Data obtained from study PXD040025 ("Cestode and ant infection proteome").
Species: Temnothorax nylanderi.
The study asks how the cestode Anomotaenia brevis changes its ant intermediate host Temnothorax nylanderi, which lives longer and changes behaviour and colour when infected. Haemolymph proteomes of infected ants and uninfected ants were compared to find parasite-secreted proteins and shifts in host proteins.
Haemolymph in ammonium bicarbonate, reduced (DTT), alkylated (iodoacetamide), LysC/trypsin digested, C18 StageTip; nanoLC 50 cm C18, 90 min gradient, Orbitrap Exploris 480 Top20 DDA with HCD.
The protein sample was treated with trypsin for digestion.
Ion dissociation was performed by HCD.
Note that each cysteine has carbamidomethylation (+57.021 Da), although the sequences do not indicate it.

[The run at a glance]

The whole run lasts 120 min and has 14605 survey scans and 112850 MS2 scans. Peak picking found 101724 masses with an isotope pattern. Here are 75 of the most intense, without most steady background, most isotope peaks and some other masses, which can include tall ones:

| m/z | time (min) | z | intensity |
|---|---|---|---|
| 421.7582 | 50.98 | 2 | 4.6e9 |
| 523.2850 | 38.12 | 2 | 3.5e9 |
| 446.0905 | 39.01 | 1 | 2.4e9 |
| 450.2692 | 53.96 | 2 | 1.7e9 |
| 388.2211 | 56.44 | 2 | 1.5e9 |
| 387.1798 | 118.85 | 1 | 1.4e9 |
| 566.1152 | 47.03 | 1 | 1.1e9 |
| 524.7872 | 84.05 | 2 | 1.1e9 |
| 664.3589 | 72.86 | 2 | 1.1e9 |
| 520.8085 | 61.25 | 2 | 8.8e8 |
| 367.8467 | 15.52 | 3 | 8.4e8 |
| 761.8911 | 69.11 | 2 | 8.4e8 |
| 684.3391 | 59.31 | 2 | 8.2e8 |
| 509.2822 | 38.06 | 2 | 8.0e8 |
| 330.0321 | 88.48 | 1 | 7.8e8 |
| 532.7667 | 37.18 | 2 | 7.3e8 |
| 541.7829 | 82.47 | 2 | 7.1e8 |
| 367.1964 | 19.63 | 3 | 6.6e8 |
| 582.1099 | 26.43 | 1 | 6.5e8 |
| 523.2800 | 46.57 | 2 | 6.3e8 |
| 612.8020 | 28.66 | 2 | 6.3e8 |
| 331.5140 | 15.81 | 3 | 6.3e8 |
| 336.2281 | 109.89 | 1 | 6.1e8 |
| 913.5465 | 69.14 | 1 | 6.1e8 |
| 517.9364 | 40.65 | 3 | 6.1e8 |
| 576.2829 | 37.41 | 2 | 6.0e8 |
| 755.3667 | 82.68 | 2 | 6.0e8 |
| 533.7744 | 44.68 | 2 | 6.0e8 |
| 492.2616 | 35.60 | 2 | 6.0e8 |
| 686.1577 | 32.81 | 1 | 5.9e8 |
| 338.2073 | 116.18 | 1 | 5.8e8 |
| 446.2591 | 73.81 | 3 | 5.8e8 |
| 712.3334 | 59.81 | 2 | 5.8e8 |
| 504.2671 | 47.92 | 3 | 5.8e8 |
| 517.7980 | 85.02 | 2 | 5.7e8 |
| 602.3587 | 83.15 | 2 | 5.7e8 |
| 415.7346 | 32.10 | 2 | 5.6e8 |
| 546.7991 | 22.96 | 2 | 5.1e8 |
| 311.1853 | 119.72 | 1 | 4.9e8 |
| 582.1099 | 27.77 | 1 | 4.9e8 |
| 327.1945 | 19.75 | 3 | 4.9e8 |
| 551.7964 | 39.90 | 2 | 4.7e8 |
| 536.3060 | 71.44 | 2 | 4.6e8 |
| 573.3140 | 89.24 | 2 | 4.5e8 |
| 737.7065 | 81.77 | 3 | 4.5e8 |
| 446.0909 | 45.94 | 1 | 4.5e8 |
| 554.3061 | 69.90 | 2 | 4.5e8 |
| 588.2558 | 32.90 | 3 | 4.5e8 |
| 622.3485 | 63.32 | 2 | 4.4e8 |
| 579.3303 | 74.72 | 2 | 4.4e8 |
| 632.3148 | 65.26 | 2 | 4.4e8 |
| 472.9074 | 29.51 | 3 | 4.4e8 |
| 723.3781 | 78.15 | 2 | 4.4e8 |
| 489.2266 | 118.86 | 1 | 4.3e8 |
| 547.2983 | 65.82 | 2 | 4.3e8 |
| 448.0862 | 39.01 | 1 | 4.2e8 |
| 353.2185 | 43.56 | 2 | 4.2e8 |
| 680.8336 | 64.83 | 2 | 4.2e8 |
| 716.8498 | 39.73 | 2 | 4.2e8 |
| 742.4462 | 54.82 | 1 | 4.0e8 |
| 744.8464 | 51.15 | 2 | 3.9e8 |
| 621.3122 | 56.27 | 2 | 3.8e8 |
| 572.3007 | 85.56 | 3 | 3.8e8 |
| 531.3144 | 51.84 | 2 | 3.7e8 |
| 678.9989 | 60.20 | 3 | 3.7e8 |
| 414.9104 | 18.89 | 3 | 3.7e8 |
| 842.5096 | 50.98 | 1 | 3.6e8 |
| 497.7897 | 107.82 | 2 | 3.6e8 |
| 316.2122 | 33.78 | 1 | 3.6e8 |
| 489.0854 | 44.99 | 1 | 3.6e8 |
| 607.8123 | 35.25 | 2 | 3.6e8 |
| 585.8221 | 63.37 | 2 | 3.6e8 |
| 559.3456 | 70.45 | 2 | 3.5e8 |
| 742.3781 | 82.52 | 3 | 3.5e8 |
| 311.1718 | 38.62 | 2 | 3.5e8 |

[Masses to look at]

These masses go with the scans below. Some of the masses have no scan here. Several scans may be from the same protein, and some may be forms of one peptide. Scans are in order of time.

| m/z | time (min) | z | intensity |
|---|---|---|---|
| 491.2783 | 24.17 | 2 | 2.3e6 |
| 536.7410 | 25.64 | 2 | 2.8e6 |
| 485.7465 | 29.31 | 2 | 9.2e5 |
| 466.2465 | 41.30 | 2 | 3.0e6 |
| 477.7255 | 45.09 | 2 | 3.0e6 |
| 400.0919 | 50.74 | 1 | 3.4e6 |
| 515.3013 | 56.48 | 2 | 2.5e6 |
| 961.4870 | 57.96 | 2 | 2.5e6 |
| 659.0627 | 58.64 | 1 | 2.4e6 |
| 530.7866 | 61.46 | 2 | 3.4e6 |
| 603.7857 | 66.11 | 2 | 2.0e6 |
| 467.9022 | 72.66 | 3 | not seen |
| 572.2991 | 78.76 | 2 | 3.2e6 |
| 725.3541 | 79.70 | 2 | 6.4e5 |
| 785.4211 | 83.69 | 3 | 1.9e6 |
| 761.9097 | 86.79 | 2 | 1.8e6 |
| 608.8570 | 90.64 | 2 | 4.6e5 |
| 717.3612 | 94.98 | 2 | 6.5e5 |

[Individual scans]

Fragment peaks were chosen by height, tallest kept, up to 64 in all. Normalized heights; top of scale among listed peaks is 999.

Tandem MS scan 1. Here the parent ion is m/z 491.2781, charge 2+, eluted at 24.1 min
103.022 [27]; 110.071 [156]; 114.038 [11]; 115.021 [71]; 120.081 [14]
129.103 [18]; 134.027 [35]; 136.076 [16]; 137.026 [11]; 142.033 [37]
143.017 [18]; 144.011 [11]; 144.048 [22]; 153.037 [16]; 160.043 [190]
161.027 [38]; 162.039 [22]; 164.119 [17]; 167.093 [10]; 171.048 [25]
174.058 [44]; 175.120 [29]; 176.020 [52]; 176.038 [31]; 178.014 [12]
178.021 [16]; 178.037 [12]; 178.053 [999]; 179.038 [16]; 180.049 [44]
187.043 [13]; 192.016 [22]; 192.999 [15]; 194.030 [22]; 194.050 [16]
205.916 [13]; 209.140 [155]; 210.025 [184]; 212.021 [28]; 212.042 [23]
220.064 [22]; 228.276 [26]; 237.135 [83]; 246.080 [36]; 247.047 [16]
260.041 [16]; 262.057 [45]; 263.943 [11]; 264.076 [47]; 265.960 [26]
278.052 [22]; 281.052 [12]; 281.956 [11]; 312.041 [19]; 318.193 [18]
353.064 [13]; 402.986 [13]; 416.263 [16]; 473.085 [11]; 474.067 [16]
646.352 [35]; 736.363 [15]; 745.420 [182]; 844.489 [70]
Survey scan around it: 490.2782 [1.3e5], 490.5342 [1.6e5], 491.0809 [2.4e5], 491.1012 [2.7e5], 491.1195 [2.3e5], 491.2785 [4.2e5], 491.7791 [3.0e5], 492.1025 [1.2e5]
Possible peptides:
1. HVVTEIQR [moderate]
Fragment assignments:
110.071,imm H
175.120,y1
209.140,a2
237.135,b2
318.193,b3-H2O
416.263,y3
646.352,y5
745.420,y6
844.489,y7

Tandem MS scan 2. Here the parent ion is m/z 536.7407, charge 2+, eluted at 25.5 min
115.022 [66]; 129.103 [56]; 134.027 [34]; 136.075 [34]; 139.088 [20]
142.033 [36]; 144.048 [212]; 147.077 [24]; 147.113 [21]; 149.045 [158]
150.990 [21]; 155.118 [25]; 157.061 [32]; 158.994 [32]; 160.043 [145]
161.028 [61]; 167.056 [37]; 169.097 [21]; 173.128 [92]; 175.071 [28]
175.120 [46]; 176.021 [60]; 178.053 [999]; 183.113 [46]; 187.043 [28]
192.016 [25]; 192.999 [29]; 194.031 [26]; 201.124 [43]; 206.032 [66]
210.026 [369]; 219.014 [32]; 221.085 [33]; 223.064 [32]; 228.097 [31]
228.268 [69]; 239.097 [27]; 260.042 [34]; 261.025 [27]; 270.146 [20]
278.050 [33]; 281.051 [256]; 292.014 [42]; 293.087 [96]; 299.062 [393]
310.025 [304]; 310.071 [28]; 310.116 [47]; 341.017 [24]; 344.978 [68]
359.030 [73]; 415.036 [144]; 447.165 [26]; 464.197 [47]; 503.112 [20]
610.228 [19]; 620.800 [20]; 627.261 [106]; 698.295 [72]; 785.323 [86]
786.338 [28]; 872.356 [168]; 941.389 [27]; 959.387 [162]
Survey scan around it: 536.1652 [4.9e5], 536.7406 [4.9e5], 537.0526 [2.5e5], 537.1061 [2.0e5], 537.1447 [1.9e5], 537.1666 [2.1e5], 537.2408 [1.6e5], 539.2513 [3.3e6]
Possible peptides:
1. LSSSAYCER [very strong]
Fragment assignments:
136.075,imm Y
173.128,a2
175.120,y1
183.113,b2-H2O
201.124,b2
270.146,b3-H2O
447.165,y3-NH3
464.197,y3
610.228,y4-NH3
627.261,y4
698.295,y5
785.323,y6
872.356,y7
941.389,y8-H2O
959.387,y8

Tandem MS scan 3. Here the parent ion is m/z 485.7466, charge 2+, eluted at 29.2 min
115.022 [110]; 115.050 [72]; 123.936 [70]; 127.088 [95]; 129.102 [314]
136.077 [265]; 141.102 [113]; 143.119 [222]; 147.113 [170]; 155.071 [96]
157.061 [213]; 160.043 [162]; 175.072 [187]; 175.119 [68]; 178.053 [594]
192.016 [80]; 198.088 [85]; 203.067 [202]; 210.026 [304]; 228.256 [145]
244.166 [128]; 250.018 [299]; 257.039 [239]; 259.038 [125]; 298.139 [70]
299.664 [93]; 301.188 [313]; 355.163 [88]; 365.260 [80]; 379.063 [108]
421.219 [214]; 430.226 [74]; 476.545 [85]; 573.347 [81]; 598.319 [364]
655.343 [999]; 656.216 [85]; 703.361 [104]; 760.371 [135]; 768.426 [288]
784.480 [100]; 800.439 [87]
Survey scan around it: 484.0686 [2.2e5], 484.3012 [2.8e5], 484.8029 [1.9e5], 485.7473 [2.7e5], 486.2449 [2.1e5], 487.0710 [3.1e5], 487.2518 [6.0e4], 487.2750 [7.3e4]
Possible peptides:
1. SDIGPAEGPK [very strong]
Fragment assignments:
129.102,y1-H2O
147.113,y1
175.072,a2
203.067,b2
244.166,y2
298.139,b3-H2O
299.664,y6++
301.188,y3
355.163,b4-H2O
430.226,y4
598.319,y6
655.343,y7
768.426,y8

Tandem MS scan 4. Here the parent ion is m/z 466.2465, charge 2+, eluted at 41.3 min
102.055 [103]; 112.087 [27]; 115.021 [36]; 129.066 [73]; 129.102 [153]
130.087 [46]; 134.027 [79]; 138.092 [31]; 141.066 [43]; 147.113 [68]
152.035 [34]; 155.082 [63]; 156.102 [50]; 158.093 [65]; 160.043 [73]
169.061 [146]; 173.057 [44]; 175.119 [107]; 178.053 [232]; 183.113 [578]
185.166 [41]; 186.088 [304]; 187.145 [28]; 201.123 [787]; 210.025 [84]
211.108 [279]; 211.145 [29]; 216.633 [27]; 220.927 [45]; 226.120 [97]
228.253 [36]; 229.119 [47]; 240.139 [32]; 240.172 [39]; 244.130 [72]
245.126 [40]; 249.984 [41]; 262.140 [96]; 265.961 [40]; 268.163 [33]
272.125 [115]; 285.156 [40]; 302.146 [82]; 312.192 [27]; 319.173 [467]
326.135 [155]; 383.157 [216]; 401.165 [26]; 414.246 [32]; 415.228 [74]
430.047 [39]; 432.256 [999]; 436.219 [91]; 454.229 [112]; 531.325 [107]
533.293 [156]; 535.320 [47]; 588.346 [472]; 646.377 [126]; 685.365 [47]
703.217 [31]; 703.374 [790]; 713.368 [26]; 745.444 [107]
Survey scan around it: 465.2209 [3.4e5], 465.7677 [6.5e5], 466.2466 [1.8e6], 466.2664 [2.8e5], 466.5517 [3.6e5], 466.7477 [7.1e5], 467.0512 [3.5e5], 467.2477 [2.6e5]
Possible peptides:
1. EVDGVLGSR [very strong]
Fragment assignments:
102.055,a1
112.087,imm R-NH3
158.093,y1-NH3
173.057,internal DG
175.119,y1
201.123,a2
211.108,b2-H2O
216.633,y4++
229.119,b2
245.126,y2-NH3
272.125,internal VDG
302.146,y3-NH3
319.173,y3
326.135,b3-H2O
383.157,b4-H2O
401.165,b4
414.246,y4-H2O
415.228,y4-NH3
432.256,y4
531.325,y5
588.346,y6
685.365,y7-H2O
703.374,y7

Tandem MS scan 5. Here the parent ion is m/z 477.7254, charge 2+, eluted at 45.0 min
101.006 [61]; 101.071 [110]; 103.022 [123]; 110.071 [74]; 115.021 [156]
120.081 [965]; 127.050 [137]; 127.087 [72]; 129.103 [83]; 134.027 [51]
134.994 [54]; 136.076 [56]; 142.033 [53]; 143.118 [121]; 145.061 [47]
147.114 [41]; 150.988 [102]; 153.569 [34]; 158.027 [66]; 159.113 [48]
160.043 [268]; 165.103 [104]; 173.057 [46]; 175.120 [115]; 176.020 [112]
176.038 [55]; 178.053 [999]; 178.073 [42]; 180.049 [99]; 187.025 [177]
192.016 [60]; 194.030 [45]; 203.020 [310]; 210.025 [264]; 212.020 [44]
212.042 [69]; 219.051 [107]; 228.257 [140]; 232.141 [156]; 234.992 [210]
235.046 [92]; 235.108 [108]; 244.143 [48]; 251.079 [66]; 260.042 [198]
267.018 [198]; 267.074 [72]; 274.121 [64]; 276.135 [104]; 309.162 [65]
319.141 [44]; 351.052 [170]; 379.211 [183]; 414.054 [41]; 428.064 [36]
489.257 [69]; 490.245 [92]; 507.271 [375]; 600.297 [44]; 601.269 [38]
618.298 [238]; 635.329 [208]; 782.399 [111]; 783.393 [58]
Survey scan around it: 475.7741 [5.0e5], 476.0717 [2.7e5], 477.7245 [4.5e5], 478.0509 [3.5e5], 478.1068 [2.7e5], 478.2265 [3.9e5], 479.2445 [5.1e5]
Possible peptides:
1. GDFQQFGR [very strong]
Fragment assignments:
101.071,imm Q
120.081,imm F
145.061,a2
173.057,b2
175.120,y1
232.141,y2
379.211,y3
489.257,y4-H2O
490.245,y4-NH3
507.271,y4
618.298,y5-NH3
635.329,y5
782.399,y6

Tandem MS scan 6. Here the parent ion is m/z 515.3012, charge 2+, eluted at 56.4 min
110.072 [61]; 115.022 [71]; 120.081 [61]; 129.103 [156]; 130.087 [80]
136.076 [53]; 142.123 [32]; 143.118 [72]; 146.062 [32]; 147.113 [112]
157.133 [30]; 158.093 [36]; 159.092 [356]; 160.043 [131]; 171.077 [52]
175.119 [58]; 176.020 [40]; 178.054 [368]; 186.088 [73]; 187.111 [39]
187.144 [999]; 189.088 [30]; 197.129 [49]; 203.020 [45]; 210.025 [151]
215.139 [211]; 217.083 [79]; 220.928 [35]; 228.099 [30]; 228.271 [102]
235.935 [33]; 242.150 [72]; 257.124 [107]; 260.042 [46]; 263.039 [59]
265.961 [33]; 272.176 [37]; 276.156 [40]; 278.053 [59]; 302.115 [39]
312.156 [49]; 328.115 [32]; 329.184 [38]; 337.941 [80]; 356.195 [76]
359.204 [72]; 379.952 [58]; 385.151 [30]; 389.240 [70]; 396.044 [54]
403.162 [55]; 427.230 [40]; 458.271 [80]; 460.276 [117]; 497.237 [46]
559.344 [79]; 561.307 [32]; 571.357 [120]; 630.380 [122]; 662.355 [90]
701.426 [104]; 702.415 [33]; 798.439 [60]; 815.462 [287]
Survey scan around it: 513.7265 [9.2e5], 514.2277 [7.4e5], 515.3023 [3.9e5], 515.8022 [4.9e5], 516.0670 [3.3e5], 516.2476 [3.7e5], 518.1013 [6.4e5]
Possible peptides:
1. TLNAAVALEK [very strong]
Fragment assignments:
129.103,y1-H2O
130.087,y1-NH3
147.113,y1
158.093,internal NA-CO
186.088,internal NA
187.144,a2
197.129,b2-H2O
215.139,b2
242.150,internal AAV
257.124,internal NAA
276.156,y2
312.156,b3-NH3
329.184,b3
356.195,internal NAAV
389.240,y3
460.276,y4
559.344,y5
630.380,y6
701.426,y7
798.439,y8-NH3
815.462,y8

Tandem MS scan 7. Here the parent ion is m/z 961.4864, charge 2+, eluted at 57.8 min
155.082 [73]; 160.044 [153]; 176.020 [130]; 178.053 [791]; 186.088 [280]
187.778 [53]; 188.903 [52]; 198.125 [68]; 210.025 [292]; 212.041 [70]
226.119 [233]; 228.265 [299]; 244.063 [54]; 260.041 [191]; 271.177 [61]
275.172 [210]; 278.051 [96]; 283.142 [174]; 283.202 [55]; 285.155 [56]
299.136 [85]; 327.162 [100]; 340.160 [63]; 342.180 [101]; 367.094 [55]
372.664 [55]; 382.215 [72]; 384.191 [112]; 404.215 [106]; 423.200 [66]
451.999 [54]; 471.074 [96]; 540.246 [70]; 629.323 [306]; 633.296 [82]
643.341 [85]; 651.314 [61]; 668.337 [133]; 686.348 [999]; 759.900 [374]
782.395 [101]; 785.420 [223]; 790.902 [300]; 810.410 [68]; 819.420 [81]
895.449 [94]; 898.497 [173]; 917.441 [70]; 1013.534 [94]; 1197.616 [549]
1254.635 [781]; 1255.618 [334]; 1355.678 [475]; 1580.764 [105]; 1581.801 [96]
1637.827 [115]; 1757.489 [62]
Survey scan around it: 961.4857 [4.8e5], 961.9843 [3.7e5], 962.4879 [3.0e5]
Possible peptides:
1. ANVGPQTGPSDLVGPQEGAK [very strong]
Fragment assignments:
155.082,internal GP
186.088,b2
198.125,internal PQ-CO
226.119,internal PQ
275.172,y3
283.142,internal GPQ
285.155,b3
342.180,b4
384.191,internal GPQT
404.215,y4
629.323,y6
651.314,b7-NH3
668.337,b7
686.348,y7
782.395,y16-NH3++
785.420,y8
790.902,y16++
810.410,y17-H2O++
819.420,y17++
898.497,y9
917.441,y19-NH3++
1013.534,y10
1197.616,y12
1254.635,y13
1355.678,y14
1580.764,y16
1637.827,y17

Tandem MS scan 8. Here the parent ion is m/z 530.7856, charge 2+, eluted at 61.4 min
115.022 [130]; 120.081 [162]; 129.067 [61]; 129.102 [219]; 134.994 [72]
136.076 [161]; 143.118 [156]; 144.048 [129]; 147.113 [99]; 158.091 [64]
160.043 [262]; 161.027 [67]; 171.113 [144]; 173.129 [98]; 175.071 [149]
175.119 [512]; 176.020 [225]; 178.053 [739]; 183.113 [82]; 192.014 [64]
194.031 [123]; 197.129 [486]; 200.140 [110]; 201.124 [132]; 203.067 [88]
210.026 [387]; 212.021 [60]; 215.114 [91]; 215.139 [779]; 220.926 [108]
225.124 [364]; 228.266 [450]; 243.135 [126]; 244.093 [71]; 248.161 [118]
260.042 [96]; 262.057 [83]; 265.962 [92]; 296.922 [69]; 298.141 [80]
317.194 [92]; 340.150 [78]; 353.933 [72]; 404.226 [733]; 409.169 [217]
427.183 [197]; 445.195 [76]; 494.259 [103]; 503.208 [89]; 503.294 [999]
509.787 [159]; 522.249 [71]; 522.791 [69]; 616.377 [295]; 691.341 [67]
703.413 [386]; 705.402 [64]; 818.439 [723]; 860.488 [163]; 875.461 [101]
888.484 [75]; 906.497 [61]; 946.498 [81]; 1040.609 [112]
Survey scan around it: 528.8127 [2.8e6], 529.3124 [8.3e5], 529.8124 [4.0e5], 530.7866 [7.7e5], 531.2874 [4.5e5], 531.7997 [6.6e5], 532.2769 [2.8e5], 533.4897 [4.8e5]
Possible peptides:
1. ELDSLVSAAR [very strong]
Fragment assignments:
158.091,y1-NH3
173.129,internal SL-CO
175.071,internal DS-CO
175.119,y1
183.113,internal SL-H2O
201.124,internal SL
203.067,internal DS
215.139,a2
225.124,b2-H2O
243.135,b2
317.194,y3
340.150,b3-H2O
404.226,y4
427.183,b4-H2O
445.195,b4
503.294,y5
616.377,y6
703.413,y7
818.439,y8

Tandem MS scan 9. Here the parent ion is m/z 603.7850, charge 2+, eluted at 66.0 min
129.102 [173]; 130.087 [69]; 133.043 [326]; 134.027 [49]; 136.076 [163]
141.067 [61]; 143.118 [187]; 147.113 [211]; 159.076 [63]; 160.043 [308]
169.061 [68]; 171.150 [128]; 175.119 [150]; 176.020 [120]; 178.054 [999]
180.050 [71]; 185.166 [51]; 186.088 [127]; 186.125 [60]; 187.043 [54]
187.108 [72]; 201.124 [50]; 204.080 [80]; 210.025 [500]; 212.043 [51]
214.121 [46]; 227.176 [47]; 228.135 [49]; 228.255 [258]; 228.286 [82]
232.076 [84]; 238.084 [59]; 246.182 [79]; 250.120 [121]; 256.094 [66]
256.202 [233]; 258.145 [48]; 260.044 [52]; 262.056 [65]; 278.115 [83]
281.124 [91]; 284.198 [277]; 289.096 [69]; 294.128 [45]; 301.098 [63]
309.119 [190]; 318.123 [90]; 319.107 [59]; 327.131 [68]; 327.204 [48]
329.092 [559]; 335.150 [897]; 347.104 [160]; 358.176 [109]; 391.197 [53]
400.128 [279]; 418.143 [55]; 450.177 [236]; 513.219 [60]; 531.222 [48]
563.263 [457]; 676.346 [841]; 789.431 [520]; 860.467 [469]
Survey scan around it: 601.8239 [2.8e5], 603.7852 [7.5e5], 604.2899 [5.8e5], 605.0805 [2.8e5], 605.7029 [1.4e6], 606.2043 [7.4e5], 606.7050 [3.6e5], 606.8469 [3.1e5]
Possible peptides:
1. EGCALLLDCR [very strong]
Fragment assignments:
133.043,imm C(cam)
159.076,a2
169.061,b2-H2O
175.119,y1
204.080,internal CA-CO
227.176,internal LL
232.076,internal CA
289.096,internal GCA
318.123,y2-NH3
319.107,a3
329.092,b3-H2O
335.150,y2
347.104,b3
400.128,b4-H2O
418.143,b4
450.177,y3
513.219,b5-H2O
531.222,b5
563.263,y4
676.346,y5
789.431,y6
860.467,y7

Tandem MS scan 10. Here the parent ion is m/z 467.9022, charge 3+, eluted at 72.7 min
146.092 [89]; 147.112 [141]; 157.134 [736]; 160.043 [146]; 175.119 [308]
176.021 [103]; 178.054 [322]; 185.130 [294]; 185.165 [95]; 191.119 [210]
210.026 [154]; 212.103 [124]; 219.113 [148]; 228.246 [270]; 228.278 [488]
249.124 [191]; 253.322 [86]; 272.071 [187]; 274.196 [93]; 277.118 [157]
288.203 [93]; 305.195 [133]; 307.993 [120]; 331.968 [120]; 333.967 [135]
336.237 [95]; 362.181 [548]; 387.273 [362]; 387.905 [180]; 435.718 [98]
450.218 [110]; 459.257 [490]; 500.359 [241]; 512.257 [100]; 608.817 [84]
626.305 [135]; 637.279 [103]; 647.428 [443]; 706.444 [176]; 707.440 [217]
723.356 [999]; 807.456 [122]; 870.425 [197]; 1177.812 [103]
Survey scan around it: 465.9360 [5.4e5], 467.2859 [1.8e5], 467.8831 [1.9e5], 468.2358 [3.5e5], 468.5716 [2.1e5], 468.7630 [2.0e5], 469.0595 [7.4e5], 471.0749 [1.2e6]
Possible peptides:
1. ALEFAFPNEHAR [very strong]
Fragment assignments:
157.134,a2
175.119,y1
185.130,b2
362.181,y6++
435.718,y7++
512.257,y4
626.305,y5
723.356,y6
870.425,y7

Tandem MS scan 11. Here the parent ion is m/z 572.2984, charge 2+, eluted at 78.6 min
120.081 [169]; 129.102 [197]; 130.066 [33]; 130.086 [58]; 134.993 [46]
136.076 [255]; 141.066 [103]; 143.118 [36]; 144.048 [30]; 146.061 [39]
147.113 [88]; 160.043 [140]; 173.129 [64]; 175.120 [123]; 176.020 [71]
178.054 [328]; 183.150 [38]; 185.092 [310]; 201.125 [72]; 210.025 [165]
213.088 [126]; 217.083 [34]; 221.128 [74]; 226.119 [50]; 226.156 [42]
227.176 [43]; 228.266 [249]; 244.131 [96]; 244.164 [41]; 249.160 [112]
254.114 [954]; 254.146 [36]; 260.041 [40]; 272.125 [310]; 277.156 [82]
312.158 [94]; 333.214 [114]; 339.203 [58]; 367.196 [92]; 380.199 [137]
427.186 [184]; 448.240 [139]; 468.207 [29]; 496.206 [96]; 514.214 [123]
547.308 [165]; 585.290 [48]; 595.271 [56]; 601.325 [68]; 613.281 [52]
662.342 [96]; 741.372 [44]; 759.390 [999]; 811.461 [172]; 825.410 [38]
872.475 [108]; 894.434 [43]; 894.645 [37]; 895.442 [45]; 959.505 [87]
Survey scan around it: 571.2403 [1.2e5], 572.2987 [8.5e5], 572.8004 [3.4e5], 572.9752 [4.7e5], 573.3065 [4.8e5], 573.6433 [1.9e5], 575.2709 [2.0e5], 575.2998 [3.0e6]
Possible peptides:
1. [Acetyl]-AASLPDVDSVK [very strong]
Fragment assignments:
129.102,y1-H2O
130.086,y1-NH3
147.113,y1
173.129,internal SL-CO
185.092,b2
201.125,internal SL
213.088,internal PD
244.131,a3
254.114,b3-H2O
272.125,b3
312.158,internal PDV
333.214,y3
367.196,b4-H2O
380.199,y7++
427.186,internal PDVD
448.240,y4
514.214,internal PDVDS
547.308,y5
613.281,internal PDVDSV
662.342,y6
741.372,y7-H2O
759.390,y7
872.475,y8
959.505,y9

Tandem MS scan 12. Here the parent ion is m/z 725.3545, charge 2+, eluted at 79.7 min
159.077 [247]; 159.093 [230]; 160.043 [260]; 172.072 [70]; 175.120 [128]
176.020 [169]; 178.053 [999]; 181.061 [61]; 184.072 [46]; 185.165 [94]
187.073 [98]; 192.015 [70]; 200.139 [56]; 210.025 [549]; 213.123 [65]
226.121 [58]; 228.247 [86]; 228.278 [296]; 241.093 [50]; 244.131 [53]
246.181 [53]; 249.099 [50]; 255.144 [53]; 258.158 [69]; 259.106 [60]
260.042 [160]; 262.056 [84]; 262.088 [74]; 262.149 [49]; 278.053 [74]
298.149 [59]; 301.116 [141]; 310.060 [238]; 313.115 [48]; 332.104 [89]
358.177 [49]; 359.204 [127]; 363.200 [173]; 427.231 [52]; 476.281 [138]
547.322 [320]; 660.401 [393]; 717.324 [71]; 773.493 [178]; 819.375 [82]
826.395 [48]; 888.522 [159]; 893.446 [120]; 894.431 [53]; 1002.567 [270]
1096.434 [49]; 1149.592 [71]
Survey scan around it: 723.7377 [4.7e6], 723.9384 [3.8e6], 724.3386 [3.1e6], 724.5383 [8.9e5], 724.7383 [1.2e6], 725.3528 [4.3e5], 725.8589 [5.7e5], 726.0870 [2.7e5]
Possible peptides:
1. DANM[Oxidation]NDILALTSR [very strong]
Fragment assignments:
159.077,a2
175.120,y1
187.073,b2
262.149,y2
301.116,b3
363.200,y3
476.281,y4
547.322,y5
660.401,y6
773.493,y7
888.522,y8
1002.567,y9
1149.592,y10

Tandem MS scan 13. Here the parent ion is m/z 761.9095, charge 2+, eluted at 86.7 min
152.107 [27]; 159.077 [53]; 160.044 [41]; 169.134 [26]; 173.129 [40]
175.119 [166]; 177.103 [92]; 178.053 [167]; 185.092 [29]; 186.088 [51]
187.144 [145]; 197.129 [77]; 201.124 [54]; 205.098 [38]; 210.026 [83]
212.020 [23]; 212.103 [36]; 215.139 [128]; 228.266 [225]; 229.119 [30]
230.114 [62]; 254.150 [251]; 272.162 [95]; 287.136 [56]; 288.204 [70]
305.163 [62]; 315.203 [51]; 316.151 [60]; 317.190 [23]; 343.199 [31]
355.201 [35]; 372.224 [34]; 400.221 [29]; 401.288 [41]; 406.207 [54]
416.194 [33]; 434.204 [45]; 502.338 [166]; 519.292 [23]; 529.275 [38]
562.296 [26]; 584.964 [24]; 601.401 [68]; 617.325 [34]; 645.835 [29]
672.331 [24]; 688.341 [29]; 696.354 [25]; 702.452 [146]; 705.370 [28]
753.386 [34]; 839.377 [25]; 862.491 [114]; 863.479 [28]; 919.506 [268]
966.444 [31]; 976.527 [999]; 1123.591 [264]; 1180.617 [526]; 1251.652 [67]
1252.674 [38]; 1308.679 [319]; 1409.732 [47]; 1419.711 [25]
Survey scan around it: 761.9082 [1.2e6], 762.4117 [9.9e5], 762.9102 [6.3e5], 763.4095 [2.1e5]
Possible peptides:
1. LTGAGFGGCTVTLLR [very strong]
Fragment assignments:
159.077,internal TG
173.129,internal TV-CO
175.119,y1
177.103,internal GF-CO
186.088,internal GAG
187.144,a2
197.129,b2-H2O
201.124,internal TV
205.098,internal GF
212.103,internal TGA-H2O
215.139,b2
230.114,internal TGA
254.150,b3-H2O
272.162,b3
287.136,internal TGAG
288.204,y2
315.203,a4
343.199,b4
372.224,a5
400.221,b5
401.288,y3
502.338,y4
529.275,b6-H2O
562.296,y10++
601.401,y5
617.325,y12-H2O++
645.835,y13-H2O++
696.354,y14-H2O++
702.452,y6
705.370,y14++
753.386,p-NH3++
862.491,y7
919.506,y8
976.527,y9
1123.591,y10
1180.617,y11
1251.652,y12
1308.679,y13
1409.732,y14

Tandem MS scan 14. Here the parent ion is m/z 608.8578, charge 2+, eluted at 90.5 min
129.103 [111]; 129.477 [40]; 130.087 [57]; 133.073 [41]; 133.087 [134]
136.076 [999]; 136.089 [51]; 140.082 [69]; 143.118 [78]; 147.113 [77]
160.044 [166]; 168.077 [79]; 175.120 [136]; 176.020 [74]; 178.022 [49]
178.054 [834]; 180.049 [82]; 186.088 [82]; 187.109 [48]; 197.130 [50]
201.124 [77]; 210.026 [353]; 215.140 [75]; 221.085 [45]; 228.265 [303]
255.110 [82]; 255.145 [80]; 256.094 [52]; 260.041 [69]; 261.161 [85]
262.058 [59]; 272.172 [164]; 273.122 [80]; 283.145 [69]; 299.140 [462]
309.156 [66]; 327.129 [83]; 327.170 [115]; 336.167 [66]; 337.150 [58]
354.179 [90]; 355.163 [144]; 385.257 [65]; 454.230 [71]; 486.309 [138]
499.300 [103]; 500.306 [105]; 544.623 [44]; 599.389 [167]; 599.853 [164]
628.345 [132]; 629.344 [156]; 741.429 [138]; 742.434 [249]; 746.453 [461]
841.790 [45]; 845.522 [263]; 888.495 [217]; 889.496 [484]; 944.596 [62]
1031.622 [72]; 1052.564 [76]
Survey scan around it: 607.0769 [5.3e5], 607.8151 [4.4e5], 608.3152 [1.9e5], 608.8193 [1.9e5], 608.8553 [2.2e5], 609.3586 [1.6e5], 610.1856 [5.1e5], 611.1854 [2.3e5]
Possible peptides:
1. QGSVVFITIPR [very strong]
Fragment assignments:
168.077,b2-H2O
175.120,y1
186.088,b2
255.110,b3-H2O
255.145,y2-NH3
256.094,b3-NH3
272.172,y2
273.122,b3
354.179,b4-H2O
355.163,b4-NH3
385.257,y3
454.230,b5-NH3
486.309,y4
599.389,y5
599.853,p-H2O++
746.453,y6
845.522,y7
944.596,y8
1031.622,y9

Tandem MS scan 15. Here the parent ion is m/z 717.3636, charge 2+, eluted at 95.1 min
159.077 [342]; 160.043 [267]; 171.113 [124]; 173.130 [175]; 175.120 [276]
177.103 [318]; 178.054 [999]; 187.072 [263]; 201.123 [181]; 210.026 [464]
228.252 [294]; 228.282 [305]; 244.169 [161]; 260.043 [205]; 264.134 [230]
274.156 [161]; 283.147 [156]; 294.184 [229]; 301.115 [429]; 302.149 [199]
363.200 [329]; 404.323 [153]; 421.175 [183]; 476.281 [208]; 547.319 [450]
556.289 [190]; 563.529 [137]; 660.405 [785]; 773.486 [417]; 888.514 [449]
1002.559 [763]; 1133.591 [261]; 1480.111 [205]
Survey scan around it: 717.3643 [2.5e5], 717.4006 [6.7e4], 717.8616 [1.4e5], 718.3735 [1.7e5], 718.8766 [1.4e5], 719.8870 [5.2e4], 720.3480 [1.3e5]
Relative to scan 12, the neutral mass is about 15.98 Da lighter. The peaks in common include scan 12's y1, y3, y4, y5, y6, y7, y8 and y9. Shifted by that mass: scan 12's y10 to 1133.591.
Possible peptides:
1. DANMNDILALTSR [strong]
Fragment assignments:
159.077,a2
175.120,y1
187.072,b2
301.115,b3
363.200,y3
476.281,y4
547.319,y5
660.405,y6
773.486,y7
888.514,y8
1002.559,y9
1133.591,y10

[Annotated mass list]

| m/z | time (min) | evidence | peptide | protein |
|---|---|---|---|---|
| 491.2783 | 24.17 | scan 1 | HVVTEIQR (uncertain) | Galactokinase-like isoform X1 (A0A6J1PWQ0), if the peptide is right |
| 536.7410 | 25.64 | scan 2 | LSSSAYCER | Galactokinase-like isoform X1 (A0A6J1PWQ0) |
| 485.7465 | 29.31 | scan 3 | SDIGPAEGPK | Spidroin-1-like (A0A6J1QRE8) |
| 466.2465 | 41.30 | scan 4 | EVDGVLGSR | Galactokinase-like isoform X1 (A0A6J1PWQ0) |
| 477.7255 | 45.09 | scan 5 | GDFQQFGR | Galactokinase-like isoform X1 (A0A6J1PWQ0) |
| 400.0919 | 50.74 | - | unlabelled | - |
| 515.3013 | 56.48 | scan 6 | TLNAAVALEK | Galactokinase-like isoform X1 (A0A6J1PWQ0) |
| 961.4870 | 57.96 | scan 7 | ANVGPQTGPSDLVGPQEGAK | Spidroin-1-like (A0A6J1QRE8) |
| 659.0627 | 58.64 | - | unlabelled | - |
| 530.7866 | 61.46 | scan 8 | ELDSLVSAAR | Galactokinase-like isoform X1 (A0A6J1PWQ0) |
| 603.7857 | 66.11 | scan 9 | EGCALLLDCR | Galactokinase-like isoform X1 (A0A6J1PWQ0) |
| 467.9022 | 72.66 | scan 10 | ALEFAFPNEHAR | Protein yellow (A0A4S2KXU2) |
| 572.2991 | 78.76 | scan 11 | [Acetyl]-AASLPDVDSVK | Galactokinase-like isoform X1 (A0A6J1PWQ0) |
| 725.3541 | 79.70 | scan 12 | DANM[Oxidation]NDILALTSR | Galactokinase-like isoform X1 (A0A6J1PWQ0) |
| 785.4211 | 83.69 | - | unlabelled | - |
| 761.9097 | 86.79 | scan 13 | LTGAGFGGCTVTLLR | Galactokinase-like isoform X1 (A0A6J1PWQ0) |
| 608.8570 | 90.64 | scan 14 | QGSVVFITIPR | Protein yellow (A0A4S2KXU2) |
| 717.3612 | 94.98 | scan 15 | DANMNDILALTSR | Galactokinase-like isoform X1 (A0A6J1PWQ0) |

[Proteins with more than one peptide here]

- Scans 2, 4, 5, 6, 8, 9, 11, 12, 13 and 15: 9 peptides of Galactokinase-like isoform X1 (LOC112456153, A0A6J1PWQ0, Temnothorax curvispinosus). These scans cover residues 2-12, 193-202, 230-238, 256-268, 288-305 and 324-357 of its 393 residues. Scan 1 may belong here too.
- Scans 3 and 7: 2 peptides of Spidroin-1-like (LOC112463094, A0A6J1QRE8, Temnothorax curvispinosus). These scans cover residues 102-131 of its 287 residues.
- Scans 10 and 14: 2 peptides of Protein yellow (DBV15_06766, A0A4S2KXU2, Temnothorax longispinosus). These scans cover residues 539-550 and 577-587 of its 938 residues.